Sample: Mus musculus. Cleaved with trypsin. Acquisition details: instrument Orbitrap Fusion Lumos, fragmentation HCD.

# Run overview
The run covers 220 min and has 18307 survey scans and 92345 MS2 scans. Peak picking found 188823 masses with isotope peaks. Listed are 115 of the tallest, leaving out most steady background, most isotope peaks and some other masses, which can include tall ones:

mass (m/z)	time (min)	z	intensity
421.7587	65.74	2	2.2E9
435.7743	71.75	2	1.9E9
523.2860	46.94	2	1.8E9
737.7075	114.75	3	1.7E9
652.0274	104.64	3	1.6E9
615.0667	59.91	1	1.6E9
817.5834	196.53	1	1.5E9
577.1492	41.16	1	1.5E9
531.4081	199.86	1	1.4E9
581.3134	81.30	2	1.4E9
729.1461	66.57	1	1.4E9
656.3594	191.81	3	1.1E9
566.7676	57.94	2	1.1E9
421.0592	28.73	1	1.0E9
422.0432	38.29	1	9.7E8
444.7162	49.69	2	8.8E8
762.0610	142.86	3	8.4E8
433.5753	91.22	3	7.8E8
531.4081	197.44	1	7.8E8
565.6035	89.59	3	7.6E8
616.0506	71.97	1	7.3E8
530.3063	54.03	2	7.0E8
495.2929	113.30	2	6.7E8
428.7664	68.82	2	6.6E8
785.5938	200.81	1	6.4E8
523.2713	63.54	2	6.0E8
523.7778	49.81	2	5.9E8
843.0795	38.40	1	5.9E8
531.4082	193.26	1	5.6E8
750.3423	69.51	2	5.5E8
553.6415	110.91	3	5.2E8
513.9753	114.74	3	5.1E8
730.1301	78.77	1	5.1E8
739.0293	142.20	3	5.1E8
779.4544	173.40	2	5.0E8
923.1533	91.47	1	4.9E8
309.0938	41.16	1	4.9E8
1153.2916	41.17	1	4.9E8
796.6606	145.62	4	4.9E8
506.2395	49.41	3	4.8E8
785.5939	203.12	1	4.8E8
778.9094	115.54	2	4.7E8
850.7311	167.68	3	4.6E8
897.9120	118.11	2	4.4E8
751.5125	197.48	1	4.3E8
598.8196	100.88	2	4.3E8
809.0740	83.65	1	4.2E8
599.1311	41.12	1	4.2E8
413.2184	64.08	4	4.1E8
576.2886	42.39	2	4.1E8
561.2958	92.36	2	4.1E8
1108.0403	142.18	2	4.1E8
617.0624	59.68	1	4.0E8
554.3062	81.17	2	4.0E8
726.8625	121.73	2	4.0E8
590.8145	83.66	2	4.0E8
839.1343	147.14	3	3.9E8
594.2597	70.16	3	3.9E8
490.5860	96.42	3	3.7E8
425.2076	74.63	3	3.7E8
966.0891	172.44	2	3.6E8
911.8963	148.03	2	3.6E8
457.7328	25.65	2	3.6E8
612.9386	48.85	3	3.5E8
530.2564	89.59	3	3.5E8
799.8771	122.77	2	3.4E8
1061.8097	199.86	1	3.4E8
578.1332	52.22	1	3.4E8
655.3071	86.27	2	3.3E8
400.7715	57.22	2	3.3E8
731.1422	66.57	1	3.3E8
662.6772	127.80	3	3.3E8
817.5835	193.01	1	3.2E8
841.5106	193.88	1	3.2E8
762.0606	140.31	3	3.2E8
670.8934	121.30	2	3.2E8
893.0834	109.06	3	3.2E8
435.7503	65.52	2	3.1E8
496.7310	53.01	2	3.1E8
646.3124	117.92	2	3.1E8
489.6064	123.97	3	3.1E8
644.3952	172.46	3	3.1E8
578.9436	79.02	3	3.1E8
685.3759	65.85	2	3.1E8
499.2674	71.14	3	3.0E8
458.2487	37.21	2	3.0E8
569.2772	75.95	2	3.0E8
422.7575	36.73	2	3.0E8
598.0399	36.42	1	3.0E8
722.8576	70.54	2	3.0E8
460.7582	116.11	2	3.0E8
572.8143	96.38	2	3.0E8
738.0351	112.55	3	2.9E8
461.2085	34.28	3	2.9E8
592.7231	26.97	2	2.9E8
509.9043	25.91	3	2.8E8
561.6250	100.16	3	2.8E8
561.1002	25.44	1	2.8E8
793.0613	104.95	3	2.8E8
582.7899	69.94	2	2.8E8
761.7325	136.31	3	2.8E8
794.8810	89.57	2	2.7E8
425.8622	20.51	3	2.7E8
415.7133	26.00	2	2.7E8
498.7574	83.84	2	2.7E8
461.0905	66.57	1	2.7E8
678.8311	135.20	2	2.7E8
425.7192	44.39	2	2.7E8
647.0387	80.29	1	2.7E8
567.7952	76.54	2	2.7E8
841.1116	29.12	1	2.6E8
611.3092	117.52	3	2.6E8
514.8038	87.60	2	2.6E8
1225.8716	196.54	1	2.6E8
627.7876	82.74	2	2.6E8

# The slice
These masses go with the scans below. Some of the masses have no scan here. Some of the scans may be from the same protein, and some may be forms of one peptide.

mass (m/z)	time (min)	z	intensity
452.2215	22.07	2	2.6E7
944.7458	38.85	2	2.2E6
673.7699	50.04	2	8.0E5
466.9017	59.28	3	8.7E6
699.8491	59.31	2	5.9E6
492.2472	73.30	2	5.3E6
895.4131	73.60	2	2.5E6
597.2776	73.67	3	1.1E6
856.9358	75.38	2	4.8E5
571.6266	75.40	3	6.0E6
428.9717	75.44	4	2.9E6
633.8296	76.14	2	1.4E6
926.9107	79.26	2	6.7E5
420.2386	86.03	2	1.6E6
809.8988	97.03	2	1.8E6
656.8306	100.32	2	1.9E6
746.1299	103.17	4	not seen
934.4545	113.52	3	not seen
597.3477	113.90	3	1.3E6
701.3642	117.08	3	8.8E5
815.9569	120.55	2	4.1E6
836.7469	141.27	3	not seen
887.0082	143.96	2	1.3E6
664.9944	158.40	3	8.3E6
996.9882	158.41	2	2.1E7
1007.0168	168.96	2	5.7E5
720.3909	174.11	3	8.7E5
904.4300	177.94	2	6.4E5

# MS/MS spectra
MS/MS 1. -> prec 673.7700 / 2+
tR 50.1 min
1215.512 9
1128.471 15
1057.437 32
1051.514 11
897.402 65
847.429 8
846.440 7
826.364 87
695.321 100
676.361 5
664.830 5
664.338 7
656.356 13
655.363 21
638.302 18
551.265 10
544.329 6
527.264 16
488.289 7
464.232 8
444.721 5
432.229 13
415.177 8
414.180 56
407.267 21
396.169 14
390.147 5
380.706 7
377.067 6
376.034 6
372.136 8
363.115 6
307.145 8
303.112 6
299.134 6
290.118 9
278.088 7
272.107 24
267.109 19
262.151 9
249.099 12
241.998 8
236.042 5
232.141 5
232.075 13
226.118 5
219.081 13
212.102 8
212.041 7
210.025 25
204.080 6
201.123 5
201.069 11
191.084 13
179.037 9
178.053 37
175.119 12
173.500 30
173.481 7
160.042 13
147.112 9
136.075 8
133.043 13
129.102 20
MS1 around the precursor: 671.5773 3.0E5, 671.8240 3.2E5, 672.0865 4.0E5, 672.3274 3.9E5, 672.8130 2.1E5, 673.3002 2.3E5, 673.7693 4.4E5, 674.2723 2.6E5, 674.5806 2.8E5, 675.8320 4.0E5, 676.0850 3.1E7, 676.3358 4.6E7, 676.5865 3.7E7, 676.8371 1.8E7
Marked peaks:
175.119 y1
232.141 y2
464.232 y4
551.265 y5
638.302 y6
695.321 y7
826.364 y8
897.402 y9
1057.437 y10
1128.471 y11
1215.512 y12
219.081 b2
290.118 b3
201.069 b2-H2O
272.107 b3-H2O
191.084 a2
204.080 internal AC[Carbamidomethyl]-CO
232.075 internal AC[Carbamidomethyl]
303.112 internal AC[Carbamidomethyl]A
390.147 internal SAC[Carbamidomethyl]A
133.043 immonium C(cam)
Suggested sequence: MSAC[Carbamidomethyl]AMGSSTMGR
Est. probability: 99%

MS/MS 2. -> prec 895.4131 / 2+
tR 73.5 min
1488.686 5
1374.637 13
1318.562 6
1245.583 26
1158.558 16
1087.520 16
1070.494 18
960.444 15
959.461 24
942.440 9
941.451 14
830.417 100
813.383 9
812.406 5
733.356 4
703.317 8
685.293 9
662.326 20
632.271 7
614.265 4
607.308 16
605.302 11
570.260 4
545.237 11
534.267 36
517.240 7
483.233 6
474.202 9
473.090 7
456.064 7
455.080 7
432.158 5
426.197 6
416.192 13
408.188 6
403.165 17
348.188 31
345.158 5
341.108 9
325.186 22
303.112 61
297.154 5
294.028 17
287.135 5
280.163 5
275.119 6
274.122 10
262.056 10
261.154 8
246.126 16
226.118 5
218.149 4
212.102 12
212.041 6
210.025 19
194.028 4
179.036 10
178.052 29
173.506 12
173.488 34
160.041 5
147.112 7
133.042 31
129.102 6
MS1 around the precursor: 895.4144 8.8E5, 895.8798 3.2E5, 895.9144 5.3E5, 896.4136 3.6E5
Marked peaks:
147.112 y1
261.154 y2
348.188 y3
534.267 y4
605.302 y5
662.326 y6
733.356 y7
830.417 y8
959.461 y9
1087.520 y10
1158.558 y11
1245.583 y12
1374.637 y13
303.112 b3
416.192 b4
545.237 b5
632.271 b6
703.317 b7
129.102 y1-H2O
517.240 y4-NH3
812.406 y8-H2O
813.383 y8-NH3
941.451 y9-H2O
942.440 y9-NH3
1070.494 y10-NH3
614.265 b6-H2O
685.293 b7-H2O
275.119 a3
226.118 internal PAG
246.126 internal C[Carbamidomethyl]L-CO
274.122 internal C[Carbamidomethyl]L
287.135 internal SAQ
297.154 internal PAGA
345.158 internal AC[Carbamidomethyl]L
403.165 internal C[Carbamidomethyl]LE
426.197 internal AQEP
474.202 internal AC[Carbamidomethyl]LE
483.233 internal PAGAW
133.042 immonium C(cam)
Suggested sequence: AAC[Carbamidomethyl]LESAQEPAGAWSNK
Est. probability: 99%

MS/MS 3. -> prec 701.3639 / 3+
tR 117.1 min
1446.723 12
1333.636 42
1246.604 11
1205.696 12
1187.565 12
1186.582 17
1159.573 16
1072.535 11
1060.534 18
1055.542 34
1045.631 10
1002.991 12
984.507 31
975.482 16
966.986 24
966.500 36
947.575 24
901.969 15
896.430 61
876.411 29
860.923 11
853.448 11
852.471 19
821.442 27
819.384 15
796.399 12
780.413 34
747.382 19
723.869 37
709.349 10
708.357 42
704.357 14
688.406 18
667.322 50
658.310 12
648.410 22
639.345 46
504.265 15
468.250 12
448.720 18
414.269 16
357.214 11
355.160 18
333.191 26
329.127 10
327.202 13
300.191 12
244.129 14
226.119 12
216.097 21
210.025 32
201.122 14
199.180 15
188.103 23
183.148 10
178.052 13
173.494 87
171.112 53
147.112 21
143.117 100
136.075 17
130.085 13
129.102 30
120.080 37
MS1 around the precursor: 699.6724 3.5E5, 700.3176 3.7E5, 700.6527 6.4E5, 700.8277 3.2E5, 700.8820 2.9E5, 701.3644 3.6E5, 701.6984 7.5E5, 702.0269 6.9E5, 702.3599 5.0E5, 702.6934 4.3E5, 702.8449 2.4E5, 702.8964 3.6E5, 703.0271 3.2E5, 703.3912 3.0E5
Marked peaks:
147.112 y1
333.191 y2
1072.535 y9
1159.573 y10
1246.604 y11
1333.636 y12
667.322 y12^2+
1446.723 y13
723.869 y13^2+
780.413 y14^2+
901.969 y17^2+
966.500 y18^2+
171.112 b2
129.102 y1-H2O
130.085 y1-NH3
852.471 y7-H2O
853.448 y7-NH3
658.310 y12-H2O^2+
821.442 y15-NH3^2+
143.117 a2
226.119 internal GSV-H2O
244.129 internal GSV
300.191 internal SVL
357.214 internal GSVL
Suggested sequence: AVEGSVLISSSSDHSLTVWK
Est. probability: 99%
Probably co-isolated: NTMAYIGFVEEK/2 at m/z 701.34, with b2 216.097, y4 504.265, y6 708.357, y8 984.507, y9 1055.542, y10 1186.582

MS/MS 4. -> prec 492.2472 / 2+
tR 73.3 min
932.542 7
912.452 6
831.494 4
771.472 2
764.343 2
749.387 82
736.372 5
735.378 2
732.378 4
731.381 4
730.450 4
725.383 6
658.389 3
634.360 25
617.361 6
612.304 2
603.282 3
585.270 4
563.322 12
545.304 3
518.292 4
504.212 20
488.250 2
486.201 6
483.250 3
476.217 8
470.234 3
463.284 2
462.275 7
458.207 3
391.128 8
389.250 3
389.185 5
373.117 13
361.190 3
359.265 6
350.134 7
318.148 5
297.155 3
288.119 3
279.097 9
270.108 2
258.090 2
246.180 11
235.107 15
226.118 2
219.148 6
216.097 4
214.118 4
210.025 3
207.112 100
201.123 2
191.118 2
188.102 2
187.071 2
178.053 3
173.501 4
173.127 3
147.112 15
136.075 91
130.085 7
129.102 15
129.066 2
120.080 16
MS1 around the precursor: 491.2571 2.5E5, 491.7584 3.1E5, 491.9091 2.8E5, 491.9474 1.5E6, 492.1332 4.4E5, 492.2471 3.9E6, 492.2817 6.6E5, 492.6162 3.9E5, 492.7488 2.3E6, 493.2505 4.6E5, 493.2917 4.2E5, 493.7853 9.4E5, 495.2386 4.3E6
Marked peaks:
147.112 y1
246.180 y2
359.265 y3
462.275 y4
563.322 y5
634.360 y6
749.387 y7
912.452 y8
235.107 b2
350.134 b3
129.102 y1-H2O
130.085 y1-NH3
545.304 y5-H2O
731.381 y7-H2O
504.212 b5-H2O
207.112 a2
187.071 internal DA
270.108 internal DAT-H2O
279.097 internal YD
288.119 internal DAT
318.148 internal TCL
389.185 internal ATCL
391.128 internal DATC
136.075 immonium Y
Suggested sequence: AYDATCLVK
Est. probability: 99%

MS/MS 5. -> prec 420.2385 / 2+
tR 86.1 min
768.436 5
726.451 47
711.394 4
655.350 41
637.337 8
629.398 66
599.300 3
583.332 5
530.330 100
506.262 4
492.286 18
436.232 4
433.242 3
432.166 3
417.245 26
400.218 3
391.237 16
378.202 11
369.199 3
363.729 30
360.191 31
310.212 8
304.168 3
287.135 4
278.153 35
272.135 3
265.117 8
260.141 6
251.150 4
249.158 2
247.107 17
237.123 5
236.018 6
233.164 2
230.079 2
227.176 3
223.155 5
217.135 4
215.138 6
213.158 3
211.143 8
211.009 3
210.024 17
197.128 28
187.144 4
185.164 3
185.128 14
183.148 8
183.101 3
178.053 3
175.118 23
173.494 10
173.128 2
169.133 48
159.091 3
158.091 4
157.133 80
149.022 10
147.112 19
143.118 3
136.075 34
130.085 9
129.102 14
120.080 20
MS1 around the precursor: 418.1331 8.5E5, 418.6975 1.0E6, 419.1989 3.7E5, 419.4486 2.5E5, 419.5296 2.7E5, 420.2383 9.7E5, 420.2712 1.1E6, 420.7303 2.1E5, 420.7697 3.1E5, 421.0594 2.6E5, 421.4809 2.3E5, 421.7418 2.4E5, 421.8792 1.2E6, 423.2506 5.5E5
Marked peaks:
147.112 y1
278.153 y2
391.237 y3
492.286 y4
655.350 y5
768.436 y6
185.128 b2
129.102 y1-H2O
130.085 y1-NH3
260.141 y2-H2O
637.337 y5-H2O
157.133 a2
360.191 internal LYT-H2O
378.202 internal LYT
136.075 immonium Y
Suggested sequence: ALYTLMK
Est. probability: 99%
Probably co-isolated: IPVIIER/2 at m/z 420.27, with y1 175.118, b2 211.143, b3 310.212, y3 417.245, y4 530.330, y5 629.398, y6 726.451

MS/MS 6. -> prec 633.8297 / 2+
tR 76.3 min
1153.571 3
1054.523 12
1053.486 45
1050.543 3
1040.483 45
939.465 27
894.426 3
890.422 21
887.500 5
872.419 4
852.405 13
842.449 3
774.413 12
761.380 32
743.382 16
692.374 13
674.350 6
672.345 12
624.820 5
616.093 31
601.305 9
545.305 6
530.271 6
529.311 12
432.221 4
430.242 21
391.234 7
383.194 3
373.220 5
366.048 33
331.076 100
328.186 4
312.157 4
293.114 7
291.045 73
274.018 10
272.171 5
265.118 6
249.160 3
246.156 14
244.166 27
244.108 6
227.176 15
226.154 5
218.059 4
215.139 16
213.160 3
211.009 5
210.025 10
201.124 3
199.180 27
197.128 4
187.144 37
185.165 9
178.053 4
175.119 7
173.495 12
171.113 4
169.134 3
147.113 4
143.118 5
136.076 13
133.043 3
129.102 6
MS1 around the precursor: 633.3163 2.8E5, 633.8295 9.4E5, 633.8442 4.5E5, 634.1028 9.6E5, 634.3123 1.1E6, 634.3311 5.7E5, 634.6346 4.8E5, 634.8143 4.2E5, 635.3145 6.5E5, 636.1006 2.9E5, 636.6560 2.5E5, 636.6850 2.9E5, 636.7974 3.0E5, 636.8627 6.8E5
Marked peaks:
175.119 y1
373.220 y3
430.242 y4
529.311 y5
692.374 y6
852.405 y7
1040.483 y9
1153.571 y10
227.176 b2
199.180 a2
624.820 p-H2O^2+
133.043 immonium C(cam)
136.076 immonium Y
Suggested sequence: LLTSC[Carbamidomethyl]YVGPTR
Est. probability: 99%

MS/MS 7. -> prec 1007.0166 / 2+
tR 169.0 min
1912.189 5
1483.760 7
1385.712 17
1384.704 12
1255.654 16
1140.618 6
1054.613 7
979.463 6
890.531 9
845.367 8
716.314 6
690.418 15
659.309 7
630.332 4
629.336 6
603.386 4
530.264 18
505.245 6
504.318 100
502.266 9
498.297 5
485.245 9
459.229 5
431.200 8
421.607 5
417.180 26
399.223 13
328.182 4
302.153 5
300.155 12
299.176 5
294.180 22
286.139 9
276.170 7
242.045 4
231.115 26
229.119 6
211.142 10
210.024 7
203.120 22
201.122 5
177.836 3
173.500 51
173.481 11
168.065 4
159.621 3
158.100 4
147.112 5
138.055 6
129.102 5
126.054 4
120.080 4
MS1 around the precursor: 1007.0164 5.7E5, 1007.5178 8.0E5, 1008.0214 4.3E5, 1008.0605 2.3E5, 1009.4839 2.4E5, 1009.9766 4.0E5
Marked peaks:
147.112 y1
294.180 y2
504.318 y4
603.386 y5
690.418 y6
890.531 y8
1140.618 y10
1255.654 y11
1384.704 y12
1483.760 y13
231.115 b2
302.153 b3
417.180 b4
530.264 b5
629.336 b6
129.102 y1-H2O
276.170 y2-H2O
203.120 a2
502.266 a5
201.122 internal SI
211.142 internal PI
229.119 internal DL
286.139 internal VAD
300.155 internal ADL
399.223 internal VADL
120.080 immonium F
1385.712 y12 M+1
Suggested sequence: MVADLVEN[Deamidated]SYSISVPIFK
Est. probability: 99%

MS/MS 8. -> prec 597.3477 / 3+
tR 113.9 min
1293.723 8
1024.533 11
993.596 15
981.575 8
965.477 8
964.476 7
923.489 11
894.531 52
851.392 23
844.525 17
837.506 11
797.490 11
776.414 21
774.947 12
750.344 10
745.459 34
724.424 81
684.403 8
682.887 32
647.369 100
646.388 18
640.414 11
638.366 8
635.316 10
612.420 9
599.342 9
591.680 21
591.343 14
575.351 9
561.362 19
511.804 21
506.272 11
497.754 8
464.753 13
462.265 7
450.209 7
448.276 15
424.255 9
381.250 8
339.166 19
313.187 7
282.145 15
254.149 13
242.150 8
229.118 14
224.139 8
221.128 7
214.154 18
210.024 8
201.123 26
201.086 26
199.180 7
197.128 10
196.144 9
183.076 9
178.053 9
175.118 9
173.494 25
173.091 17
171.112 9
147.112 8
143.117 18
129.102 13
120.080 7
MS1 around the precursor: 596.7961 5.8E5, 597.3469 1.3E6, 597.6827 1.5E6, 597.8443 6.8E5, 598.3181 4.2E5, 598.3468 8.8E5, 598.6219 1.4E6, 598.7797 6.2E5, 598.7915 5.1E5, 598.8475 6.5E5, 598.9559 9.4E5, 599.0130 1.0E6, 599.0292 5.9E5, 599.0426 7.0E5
Marked peaks:
175.118 y1
462.265 y4
575.351 y5
646.388 y6
745.459 y7
844.525 y8
981.575 y9
1293.723 y13
647.369 y13^2+
682.887 y14^2+
774.947 y16^2+
242.150 b2
313.187 b3
638.366 y13-H2O^2+
224.139 b2-H2O
464.753 b10-H2O^2+
599.342 b13-H2O^2+
214.154 a2
591.343 p-H2O^3+
450.209 internal PGGTH
591.680 p-H2O^3+ M+1
Suggested sequence: QLALAPGGTHVVALVSTR
Est. probability: 99%
Probably co-isolated: EAVGIYISTLK/2 at m/z 597.34, with y1 147.112, b2 201.086, y4 448.276, y5 561.362, y6 724.424, y7 837.506, y8 894.531, y9 993.596

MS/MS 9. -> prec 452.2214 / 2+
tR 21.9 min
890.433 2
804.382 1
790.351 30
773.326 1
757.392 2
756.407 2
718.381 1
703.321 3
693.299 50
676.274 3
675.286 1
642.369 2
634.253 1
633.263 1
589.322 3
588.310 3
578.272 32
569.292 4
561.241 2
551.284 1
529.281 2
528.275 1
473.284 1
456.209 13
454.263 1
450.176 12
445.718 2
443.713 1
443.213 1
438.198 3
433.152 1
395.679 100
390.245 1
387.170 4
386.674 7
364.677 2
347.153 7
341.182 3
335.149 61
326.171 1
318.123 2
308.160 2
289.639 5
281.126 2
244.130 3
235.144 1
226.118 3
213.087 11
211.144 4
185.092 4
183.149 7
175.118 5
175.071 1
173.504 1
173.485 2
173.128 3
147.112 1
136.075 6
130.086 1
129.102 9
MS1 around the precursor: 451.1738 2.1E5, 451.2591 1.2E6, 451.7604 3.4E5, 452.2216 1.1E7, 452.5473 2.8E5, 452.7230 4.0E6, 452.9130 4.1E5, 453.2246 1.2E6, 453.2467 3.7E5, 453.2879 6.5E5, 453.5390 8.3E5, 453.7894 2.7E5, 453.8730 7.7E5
Marked peaks:
175.118 y1
335.149 y2
450.176 y3
693.299 y5
347.153 y5^2+
790.351 y6
395.679 y6^2+
211.144 b2
454.263 b4
569.292 b5
318.123 y2-NH3
433.152 y3-NH3
675.286 y5-H2O
676.274 y5-NH3
773.326 y6-NH3
386.674 y6-H2O^2+
387.170 y6-NH3^2+
551.284 b5-H2O
183.149 a2
443.213 p-H2O^2+
244.130 internal KD
341.182 internal PKD
456.209 internal PKDD
443.713 p-H2O^2+ M+1
Suggested sequence: LPKDDC[Carbamidomethyl]R
Est. probability: 75%

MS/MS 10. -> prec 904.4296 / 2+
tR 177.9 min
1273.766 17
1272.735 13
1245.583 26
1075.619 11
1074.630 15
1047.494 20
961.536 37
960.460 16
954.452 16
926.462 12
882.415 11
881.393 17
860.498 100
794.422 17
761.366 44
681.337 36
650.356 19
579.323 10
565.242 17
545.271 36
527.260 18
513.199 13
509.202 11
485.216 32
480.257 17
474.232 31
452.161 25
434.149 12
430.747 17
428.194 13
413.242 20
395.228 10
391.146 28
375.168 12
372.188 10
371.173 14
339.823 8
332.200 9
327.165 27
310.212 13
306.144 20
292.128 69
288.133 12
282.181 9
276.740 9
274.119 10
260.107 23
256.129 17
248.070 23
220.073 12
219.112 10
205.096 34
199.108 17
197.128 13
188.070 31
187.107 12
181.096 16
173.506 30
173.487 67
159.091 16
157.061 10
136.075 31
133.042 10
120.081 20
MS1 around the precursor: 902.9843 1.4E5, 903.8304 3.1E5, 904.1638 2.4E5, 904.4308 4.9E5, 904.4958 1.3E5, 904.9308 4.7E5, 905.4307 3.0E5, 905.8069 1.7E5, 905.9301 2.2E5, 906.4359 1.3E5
Marked peaks:
205.096 y1
292.128 y2
452.161 y3
565.242 y4
761.366 y6
1245.583 y10
187.107 b2
1047.494 b10
274.119 y2-H2O
434.149 y3-H2O
256.129 b3-H2O
327.165 b4-H2O
474.232 b5-H2O
545.271 b6-H2O
282.181 internal API
288.133 internal SAF-H2O
306.144 internal SAF
310.212 internal PVL
371.173 internal PIC[Carbamidomethyl]
485.216 internal PIC[Carbamidomethyl]N
681.337 internal PIC[Carbamidomethyl]NPV
120.081 immonium F
133.042 immonium C(cam)
159.091 immonium W
Suggested sequence: SVSAFAPIC[Carbamidomethyl]NPVLC[Carbamidomethyl]SW
Est. probability: 90%

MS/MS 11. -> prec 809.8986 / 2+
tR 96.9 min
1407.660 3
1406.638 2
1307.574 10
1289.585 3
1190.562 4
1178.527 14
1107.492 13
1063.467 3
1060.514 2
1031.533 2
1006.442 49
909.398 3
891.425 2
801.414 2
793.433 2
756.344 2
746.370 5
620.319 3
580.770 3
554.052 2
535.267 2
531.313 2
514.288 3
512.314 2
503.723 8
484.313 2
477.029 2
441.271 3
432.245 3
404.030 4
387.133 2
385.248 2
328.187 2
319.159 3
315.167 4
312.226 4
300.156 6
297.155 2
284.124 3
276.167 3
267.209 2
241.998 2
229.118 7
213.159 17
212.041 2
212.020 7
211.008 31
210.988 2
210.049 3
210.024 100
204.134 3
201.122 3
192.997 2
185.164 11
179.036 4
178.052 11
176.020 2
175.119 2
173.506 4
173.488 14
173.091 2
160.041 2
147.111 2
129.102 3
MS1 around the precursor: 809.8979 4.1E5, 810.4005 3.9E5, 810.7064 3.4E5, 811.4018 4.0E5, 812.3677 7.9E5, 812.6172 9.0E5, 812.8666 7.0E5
Marked peaks:
175.119 y1
276.167 y2
620.319 y5
909.398 y7
1006.442 y8
503.723 y8^2+
1107.492 y9
1178.527 y10
1307.574 y11
1406.638 y12
213.159 b2
312.226 b3
441.271 b4
512.314 b5
580.770 y10-H2O^2+
185.164 a2
484.313 a5
300.156 internal VEA
328.187 internal VVE
387.133 internal PC[Carbamidomethyl]E
Suggested sequence: LVVEATPC[Carbamidomethyl]ETGWTR
Est. probability: 99%

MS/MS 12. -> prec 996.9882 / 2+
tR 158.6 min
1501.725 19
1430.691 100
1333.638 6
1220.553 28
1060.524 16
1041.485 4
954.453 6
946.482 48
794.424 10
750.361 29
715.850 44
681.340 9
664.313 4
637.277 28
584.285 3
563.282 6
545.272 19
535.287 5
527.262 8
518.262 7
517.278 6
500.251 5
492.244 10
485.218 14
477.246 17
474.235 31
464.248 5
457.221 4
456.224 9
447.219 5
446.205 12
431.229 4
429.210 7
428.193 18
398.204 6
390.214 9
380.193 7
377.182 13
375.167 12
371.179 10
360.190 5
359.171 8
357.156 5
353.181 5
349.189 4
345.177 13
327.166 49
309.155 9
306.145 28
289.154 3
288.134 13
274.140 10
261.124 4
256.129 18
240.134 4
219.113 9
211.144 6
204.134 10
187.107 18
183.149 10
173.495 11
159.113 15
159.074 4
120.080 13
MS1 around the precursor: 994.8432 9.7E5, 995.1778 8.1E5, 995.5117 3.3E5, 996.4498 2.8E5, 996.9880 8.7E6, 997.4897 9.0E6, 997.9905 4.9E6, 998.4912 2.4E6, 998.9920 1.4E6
Against scan 10, the neutral mass is about 185.12 Da heavier. Recurring here: that scan's b2. Shifted by that mass: that scan's y1 to 390.214 (y3 here), y2 to 477.246 (y4 here), y3 to 637.277 (y5 here), y4 to 750.361 (y6 here), y6 to 946.482 (y8 here).
Marked peaks:
204.134 y2
390.214 y3
477.246 y4
637.277 y5
750.361 y6
946.482 y8
1060.524 y9
1220.553 y10
1333.638 y11
1430.691 y12
715.850 y12^2+
1501.725 y13
187.107 b2
274.140 b3
345.177 b4
492.244 b5
563.282 b6
256.129 b3-H2O
327.166 b4-H2O
474.235 b5-H2O
545.272 b6-H2O
159.113 a2
464.248 a5
535.287 a6
183.149 internal PI-CO
211.144 internal PI
219.113 internal AF
288.134 internal SAF-H2O
306.145 internal SAF
377.182 internal SAFA
485.218 internal PIC[Carbamidomethyl]N
681.340 internal PIC[Carbamidomethyl]NPV
120.080 immonium F
Suggested sequence: SVSAFAPIC[Carbamidomethyl]NPVLC[Carbamidomethyl]SWGK
Est. probability: 99%

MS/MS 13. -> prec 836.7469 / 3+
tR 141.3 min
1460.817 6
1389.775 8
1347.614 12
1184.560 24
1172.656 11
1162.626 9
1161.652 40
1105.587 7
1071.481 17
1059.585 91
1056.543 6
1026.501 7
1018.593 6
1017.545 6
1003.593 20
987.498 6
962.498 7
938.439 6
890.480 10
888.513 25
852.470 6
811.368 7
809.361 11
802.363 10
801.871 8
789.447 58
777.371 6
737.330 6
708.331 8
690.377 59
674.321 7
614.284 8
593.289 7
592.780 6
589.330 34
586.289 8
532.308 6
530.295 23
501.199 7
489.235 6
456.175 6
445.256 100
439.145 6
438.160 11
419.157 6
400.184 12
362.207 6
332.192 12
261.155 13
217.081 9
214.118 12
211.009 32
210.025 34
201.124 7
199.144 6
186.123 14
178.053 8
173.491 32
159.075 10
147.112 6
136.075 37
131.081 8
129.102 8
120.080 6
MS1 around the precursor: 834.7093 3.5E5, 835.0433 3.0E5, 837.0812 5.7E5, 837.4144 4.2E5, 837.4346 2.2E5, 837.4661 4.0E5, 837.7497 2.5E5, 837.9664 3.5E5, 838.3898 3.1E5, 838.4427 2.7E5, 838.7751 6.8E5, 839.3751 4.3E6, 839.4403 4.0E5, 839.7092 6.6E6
Marked peaks:
147.112 y1
261.155 y2
131.081 y2^2+
332.192 y3
532.308 y5
589.330 y6
690.377 y7
789.447 y8
888.513 y9
1017.545 y10
159.075 b2
708.331 b7
1071.481 b10
1184.560 b11
592.780 b11^2+
1347.614 b12
674.321 b12^2+
129.102 y1-H2O
938.439 b9-H2O
737.330 b14-H2O^2+
120.080 immonium F
136.075 immonium Y
Suggested sequence: SASDPIHTFDLYGSEVVTGTVANK
Est. probability: 99%

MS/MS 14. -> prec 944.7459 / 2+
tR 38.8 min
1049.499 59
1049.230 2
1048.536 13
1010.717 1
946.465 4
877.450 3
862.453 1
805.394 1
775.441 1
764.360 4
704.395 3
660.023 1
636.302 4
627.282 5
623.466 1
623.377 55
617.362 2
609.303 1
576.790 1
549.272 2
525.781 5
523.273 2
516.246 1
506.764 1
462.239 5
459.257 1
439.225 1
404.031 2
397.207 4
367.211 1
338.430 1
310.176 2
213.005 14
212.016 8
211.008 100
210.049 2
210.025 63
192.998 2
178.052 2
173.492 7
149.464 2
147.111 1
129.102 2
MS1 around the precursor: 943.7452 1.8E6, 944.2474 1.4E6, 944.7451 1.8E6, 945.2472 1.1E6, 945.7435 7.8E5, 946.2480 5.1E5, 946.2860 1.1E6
Marked peaks: none made
Suggested sequence: unassigned

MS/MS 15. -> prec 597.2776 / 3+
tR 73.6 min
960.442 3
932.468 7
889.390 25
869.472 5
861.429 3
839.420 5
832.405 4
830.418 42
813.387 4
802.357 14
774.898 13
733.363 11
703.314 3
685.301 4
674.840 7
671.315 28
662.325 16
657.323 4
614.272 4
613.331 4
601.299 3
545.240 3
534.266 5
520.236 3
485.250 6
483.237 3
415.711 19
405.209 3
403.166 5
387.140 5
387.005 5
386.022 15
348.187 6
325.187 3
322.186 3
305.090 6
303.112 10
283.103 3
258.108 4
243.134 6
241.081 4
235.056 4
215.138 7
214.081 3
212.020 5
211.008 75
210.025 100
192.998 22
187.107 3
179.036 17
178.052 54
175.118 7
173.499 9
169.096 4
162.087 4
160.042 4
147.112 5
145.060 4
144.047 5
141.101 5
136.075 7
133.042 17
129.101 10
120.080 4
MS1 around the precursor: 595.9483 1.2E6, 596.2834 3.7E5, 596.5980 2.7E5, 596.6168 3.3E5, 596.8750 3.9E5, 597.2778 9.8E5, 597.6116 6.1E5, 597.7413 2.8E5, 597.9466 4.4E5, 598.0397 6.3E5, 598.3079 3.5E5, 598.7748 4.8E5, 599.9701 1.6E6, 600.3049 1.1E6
The same neutral mass as scan 2, at another charge and at about the same time. The peaks in common include that scan's b5, b7, y1, y3, y4, y6, y7 and y8.
Marked peaks:
147.112 y1
348.187 y3
534.266 y4
662.325 y6
733.363 y7
830.418 y8
415.711 y8^2+
303.112 b3
545.240 b5
703.314 b7
129.101 y1-H2O
813.387 y8-NH3
685.301 b7-H2O
133.042 immonium C(cam)
Suggested sequence: AAC[Carbamidomethyl]LESAQEPAGAWSNK
Est. probability: 99%

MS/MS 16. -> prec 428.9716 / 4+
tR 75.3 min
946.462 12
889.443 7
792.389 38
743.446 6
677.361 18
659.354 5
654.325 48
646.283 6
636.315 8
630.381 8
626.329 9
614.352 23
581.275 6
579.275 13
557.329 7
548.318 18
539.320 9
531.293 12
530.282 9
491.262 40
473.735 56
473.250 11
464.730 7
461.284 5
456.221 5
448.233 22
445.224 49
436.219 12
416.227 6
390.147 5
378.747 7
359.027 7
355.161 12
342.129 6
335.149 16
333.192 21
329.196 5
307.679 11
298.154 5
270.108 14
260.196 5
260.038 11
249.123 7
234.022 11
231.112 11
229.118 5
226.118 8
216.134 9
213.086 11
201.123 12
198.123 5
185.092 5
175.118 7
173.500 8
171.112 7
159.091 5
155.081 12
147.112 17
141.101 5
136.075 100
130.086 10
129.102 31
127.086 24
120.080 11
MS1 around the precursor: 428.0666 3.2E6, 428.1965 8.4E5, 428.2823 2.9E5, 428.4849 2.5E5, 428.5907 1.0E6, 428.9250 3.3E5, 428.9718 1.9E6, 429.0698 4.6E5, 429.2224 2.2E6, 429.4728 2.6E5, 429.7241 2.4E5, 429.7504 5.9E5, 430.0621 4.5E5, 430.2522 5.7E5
Marked peaks:
147.112 y1
333.192 y2
461.284 y3
548.318 y4
677.361 y5
792.389 y6
889.443 y7
445.224 y7^2+
946.462 y8
473.735 y8^2+
530.282 y9^2+
456.221 y12^3+
491.262 b5
654.325 b6
129.102 y1-H2O
130.086 y1-NH3
531.293 y4-NH3
659.354 y5-H2O
436.219 y7-H2O^2+
464.730 y8-H2O^2+
329.196 b3-H2O
416.227 b4-H2O
473.250 b5-H2O
636.315 b6-H2O
626.329 a6
127.086 internal GP-CO
155.081 internal GP
171.112 internal LG
185.092 internal PD-CO
198.123 internal SK-H2O
213.086 internal PD
216.134 internal SK
270.108 internal GPD
342.129 internal PDE
120.080 immonium F
136.075 immonium Y
159.091 immonium W
Suggested sequence: KAFSGYLGPDESKWK
Est. probability: 99%

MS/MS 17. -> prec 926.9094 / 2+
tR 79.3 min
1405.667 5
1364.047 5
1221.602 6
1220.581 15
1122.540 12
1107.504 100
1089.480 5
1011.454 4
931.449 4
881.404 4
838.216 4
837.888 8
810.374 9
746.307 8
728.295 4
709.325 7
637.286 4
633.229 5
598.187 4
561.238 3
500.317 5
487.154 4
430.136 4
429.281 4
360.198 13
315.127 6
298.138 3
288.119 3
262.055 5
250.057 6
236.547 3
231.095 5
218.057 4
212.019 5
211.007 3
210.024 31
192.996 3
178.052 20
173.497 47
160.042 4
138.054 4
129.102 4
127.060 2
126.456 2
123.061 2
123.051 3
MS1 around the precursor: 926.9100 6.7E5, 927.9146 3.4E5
Marked peaks:
360.198 y3
709.325 y6
810.374 y7
881.404 y8
1107.504 y10
1220.581 y11
1405.667 y13
218.057 b2
633.229 b6
746.307 b7
430.136 b4-H2O
487.154 b5-H2O
728.295 b7-H2O
231.095 internal TE
288.119 internal TEG
298.138 internal PEA
315.127 internal EGQ
Suggested sequence: GC[Carbamidomethyl]TEGQLPEATFSDGQR
Est. probability: 99%

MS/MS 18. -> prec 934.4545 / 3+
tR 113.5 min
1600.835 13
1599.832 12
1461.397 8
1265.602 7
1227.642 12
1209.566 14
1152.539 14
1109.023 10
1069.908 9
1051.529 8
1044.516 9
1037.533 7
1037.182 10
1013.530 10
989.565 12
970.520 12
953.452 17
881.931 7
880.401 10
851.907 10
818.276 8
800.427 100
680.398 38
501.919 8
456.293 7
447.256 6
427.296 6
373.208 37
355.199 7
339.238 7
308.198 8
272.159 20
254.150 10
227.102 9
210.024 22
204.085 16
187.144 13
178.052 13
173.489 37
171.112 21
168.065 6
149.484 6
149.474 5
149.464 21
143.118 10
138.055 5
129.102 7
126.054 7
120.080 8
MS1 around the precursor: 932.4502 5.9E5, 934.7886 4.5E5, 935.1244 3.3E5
Marked peaks:
373.208 y3
680.398 y6
1013.530 y9
1599.832 y14
800.427 y14^2+
1265.602 y22^2+
171.112 b2
272.159 b3
129.102 y1-H2O
355.199 y3-H2O
254.150 b3-H2O
143.118 a2
227.102 internal PE
308.198 internal PPL
120.080 immonium F
1600.835 y14 M+1
Suggested sequence: VATLNSEEENDPPTYKDAFPPLPEK
Est. probability: 90%

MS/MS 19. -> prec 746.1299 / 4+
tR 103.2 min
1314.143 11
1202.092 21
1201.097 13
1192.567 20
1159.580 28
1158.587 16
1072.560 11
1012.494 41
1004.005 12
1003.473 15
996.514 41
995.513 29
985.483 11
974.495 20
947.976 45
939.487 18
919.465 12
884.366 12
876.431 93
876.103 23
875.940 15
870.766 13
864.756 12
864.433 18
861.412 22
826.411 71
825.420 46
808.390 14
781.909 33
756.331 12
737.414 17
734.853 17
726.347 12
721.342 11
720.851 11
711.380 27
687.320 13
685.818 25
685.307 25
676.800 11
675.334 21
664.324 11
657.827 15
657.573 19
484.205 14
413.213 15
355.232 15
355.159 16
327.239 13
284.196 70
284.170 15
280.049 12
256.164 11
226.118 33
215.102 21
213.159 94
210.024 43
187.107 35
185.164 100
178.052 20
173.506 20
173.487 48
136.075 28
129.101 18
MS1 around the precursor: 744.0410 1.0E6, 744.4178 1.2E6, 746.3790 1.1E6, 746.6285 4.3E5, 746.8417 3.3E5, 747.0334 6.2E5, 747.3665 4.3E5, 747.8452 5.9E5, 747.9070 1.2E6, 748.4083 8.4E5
Marked peaks:
284.170 y2
413.213 y3
711.380 y6
826.411 y7
939.487 y8
996.514 y9
1159.580 y10
808.390 y14^2+
1314.143 y23^2+
876.431 y23^3+
213.159 b2
284.196 b3
355.232 b4
129.101 y1-H2O
1192.567 y21-H2O^2+
675.334 b13-NH3^2+
185.164 a2
327.239 a4
187.107 internal DV-CO
215.102 internal DV
226.118 internal PQ
256.164 internal LAA
355.159 internal PQE
484.205 internal PQEE
136.075 immonium Y
Suggested sequence: VLAAPQEESNAQKIEDVYGLN[Deamidated]GQIEHK
Est. probability: 60%
Other possibilities: VLAAPQEESNAQKIEDVYGLNGQIEHK at M+1 - 15%
Either deamidation, or the instrument picked a heavier isotope.

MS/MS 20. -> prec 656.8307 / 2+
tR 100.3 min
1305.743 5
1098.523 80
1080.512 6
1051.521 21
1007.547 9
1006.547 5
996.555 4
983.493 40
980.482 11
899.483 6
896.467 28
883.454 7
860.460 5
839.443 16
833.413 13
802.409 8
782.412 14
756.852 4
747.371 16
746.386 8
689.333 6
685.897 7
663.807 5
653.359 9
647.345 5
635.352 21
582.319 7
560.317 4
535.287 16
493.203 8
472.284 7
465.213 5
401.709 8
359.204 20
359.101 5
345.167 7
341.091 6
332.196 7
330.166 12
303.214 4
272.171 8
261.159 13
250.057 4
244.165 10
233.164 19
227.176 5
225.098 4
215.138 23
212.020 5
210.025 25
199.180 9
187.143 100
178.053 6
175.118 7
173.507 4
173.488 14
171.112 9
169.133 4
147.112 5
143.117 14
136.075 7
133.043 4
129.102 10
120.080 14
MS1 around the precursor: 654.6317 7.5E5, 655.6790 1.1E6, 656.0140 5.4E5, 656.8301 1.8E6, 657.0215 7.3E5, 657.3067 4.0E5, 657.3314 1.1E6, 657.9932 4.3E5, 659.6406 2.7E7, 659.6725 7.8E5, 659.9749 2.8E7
Marked peaks:
175.118 y1
272.171 y2
359.204 y3
472.284 y4
635.352 y5
782.412 y6
839.443 y7
896.467 y8
983.493 y9
1098.523 y10
215.138 b2
330.166 b3
1080.512 y10-H2O
187.143 a2
120.080 immonium F
136.075 immonium Y
Suggested sequence: TLDSGGFYISPR
Est. probability: 99%
Probably co-isolated: FIAFSGEGQSLR/2 at m/z 656.34, with b2 261.159, b3 332.196, y5 560.317, y8 833.413, y9 980.482, y10 1051.521

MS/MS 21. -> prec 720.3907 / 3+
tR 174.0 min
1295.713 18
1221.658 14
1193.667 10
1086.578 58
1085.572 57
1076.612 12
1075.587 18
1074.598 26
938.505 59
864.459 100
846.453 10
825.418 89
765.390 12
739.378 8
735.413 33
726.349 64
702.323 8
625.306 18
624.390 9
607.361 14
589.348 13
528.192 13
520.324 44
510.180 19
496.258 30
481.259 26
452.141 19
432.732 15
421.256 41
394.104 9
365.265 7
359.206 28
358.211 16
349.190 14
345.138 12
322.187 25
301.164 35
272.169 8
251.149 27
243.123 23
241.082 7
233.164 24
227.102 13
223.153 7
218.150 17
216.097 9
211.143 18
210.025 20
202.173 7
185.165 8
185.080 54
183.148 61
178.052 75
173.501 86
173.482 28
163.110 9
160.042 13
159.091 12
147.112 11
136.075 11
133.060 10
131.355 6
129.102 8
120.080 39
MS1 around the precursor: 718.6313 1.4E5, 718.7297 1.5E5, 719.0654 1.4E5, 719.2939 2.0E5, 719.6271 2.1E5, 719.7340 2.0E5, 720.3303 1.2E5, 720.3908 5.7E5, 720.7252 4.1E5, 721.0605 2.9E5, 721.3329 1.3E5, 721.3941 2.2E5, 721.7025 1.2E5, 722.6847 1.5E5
Marked peaks:
147.112 y1
218.150 y2
349.190 y3
496.258 y4
625.306 y5
726.349 y6
825.418 y7
938.505 y8
1085.572 y9
1295.713 y11
251.149 b2
322.187 b3
421.256 b4
520.324 b5
607.361 b6
735.413 b7
864.459 b8
432.732 b8^2+
481.259 b9^2+
1074.598 b10
1221.658 b11
129.102 y1-H2O
589.348 b6-H2O
359.206 b7-H2O^2+
846.453 b8-H2O
223.153 a2
1193.667 a11
183.148 internal PI-CO
211.143 internal PI
216.097 internal SQ
227.102 internal EP
345.138 internal SQE
358.211 internal PIF
120.080 immonium F
1086.578 y9 M+1
Suggested sequence: LHAVVSQEPIFIVTEFMAK
Est. probability: 99%

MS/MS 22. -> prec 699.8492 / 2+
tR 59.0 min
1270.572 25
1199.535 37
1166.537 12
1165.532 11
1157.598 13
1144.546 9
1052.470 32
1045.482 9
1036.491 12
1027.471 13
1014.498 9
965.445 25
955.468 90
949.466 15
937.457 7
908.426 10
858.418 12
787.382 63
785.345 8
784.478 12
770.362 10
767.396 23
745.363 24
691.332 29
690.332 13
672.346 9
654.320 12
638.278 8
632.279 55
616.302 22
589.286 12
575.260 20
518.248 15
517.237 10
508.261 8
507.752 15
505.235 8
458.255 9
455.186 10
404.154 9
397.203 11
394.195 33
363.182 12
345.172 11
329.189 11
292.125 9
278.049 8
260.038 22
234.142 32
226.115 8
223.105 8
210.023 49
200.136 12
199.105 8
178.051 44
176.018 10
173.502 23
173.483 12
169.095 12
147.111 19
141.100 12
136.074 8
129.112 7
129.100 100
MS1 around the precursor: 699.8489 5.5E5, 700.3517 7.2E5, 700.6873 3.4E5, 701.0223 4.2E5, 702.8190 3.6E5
Against scan 16, this peptide measures about 314.17 Da lighter. The peaks in common include scan 16's b6 and y1. Moved by the same mass: scan 16's y4 to 234.142 (y2 here), y5 to 363.182 (y3 here), y7 to 575.260 (y5 here), y8 to 632.279 (y6 here).
Marked peaks:
147.111 y1
234.142 y2
363.182 y3
575.260 y5
632.279 y6
745.363 y7
908.426 y8
965.445 y9
1052.470 y10
1199.535 y11
1270.572 y12
200.136 b2
654.320 b6
767.396 b7
1036.491 b10
1165.532 b11
129.100 y1-H2O
345.172 y3-H2O
329.189 b3-H2O
691.332 p-NH3^2+
292.125 internal FSG
455.186 internal FSGY
136.074 immonium Y
1166.537 b11 M+1
Suggested sequence: KAFSGYLGPDESK
Est. probability: 99%
Probably co-isolated: VKDMAAPGTSSVPAPTAGNAEK/3 at m/z 700.35, with y5 518.248, y6 589.286, b6 616.302, y7 690.332, y8 787.382, y9 858.418, y10 955.468, b11 1045.482, b12 1144.546

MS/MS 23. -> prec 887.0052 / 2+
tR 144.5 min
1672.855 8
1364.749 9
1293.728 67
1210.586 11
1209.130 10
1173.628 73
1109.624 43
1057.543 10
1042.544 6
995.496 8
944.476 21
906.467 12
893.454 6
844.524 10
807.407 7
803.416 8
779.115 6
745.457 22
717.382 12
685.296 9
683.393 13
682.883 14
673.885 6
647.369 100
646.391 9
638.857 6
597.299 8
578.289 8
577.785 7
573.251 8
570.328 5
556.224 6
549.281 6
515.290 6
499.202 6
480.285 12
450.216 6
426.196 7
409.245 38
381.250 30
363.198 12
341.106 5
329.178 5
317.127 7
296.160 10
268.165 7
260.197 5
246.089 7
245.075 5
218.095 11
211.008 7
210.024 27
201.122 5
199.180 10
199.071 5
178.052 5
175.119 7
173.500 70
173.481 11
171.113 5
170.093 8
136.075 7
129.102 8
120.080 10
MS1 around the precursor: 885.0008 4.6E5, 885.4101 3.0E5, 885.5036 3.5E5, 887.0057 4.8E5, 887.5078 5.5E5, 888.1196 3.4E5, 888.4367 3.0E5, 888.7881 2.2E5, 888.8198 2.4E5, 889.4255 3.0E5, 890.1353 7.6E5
Relative to scan 8, this peptide measures about 17.03 Da lighter. Recurring here: scan 8's y1, y6, y7, y8, y13, y13^2+ and y14^2+. Shifted by that mass: scan 8's b3 to 296.160.
Marked peaks:
175.119 y1
363.198 y3
646.391 y6
745.457 y7
844.524 y8
570.328 y11^2+
1293.728 y13
647.369 y13^2+
1364.749 y14
682.883 y14^2+
296.160 b3
409.245 b4
480.285 b5
638.857 y13-NH3^2+
673.885 y14-H2O^2+
268.165 a3
381.250 a4
171.113 internal VA
549.281 internal PGGTHV
Suggested sequence: [Gln->pyro-Glu]-QLALAPGGTHVVALVSTR
Est. probability: 99%

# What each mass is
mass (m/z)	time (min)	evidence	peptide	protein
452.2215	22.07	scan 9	LPKDDC[Carbamidomethyl]R (uncertain)	-
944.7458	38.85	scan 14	unknown	-
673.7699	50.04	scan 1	MSAC[Carbamidomethyl]AMGSSTMGR	Tmpo
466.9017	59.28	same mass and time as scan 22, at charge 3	KAFSGYLGPDESK	Esd
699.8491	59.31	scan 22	KAFSGYLGPDESK	Esd
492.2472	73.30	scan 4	AYDATCLVK	Esd
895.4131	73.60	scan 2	AAC[Carbamidomethyl]LESAQEPAGAWSNK	Hdlbp
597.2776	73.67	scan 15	AAC[Carbamidomethyl]LESAQEPAGAWSNK	Hdlbp
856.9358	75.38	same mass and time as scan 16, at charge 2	KAFSGYLGPDESKWK	Esd
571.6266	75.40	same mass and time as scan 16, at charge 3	KAFSGYLGPDESKWK	Esd
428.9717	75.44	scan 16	KAFSGYLGPDESKWK	Esd
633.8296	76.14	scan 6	LLTSC[Carbamidomethyl]YVGPTR	Wdr81
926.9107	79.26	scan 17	GC[Carbamidomethyl]TEGQLPEATFSDGQR	Wdr81
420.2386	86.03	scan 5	ALYTLMK	Ldah
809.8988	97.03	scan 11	LVVEATPC[Carbamidomethyl]ETGWTR	Wdr81
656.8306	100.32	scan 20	TLDSGGFYISPR	Hck
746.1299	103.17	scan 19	VLAAPQEESNAQKIEDVYGLN[Deamidated]GQIEHK (uncertain)	Ldah, if the peptide is right
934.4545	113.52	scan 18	VATLNSEEENDPPTYKDAFPPLPEK	Hdlbp
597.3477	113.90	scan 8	QLALAPGGTHVVALVSTR	Wdr81
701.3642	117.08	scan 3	AVEGSVLISSSSDHSLTVWK	Wdr81
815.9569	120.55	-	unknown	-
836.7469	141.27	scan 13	SASDPIHTFDLYGSEVVTGTVANK	Wdr81
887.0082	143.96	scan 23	[Gln->pyro-Glu]-QLALAPGGTHVVALVSTR	Wdr81
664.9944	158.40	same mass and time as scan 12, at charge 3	SVSAFAPIC[Carbamidomethyl]NPVLC[Carbamidomethyl]SWGK	Esd
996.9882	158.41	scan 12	SVSAFAPIC[Carbamidomethyl]NPVLC[Carbamidomethyl]SWGK	Esd
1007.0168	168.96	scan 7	MVADLVEN[Deamidated]SYSISVPIFK	Hdlbp
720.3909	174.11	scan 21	LHAVVSQEPIFIVTEFMAK	Hck
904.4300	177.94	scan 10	SVSAFAPIC[Carbamidomethyl]NPVLC[Carbamidomethyl]SW	Esd

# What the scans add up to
- Scans 2, 7, 15 and 18: 3 peptides of Vigilin (Hdlbp, Q8VDJ3). These scans cover residues 26-67 and 573-590 of its 1268 residues.
- Scans 3, 6, 8, 11, 13, 17 and 23: 6 peptides of WD repeat-containing protein 81 (Wdr81, Q5ND34). These scans cover residues 44-61, 631-644, 1245-1255, 1442-1458, 1829-1848 and 1860-1883 of its 1934 residues.
- Scans 4, 10, 12, 16 and 22: 5 peptides of S-formylglutathione hydrolase (Esd, Q9R0P3). These scans cover residues 168-209 of its 282 residues.
- Scans 20 and 21: 2 peptides of Tyrosine-protein kinase HCK (Hck, P08103). These scans cover residues 200-211 and 318-336 of its 524 residues.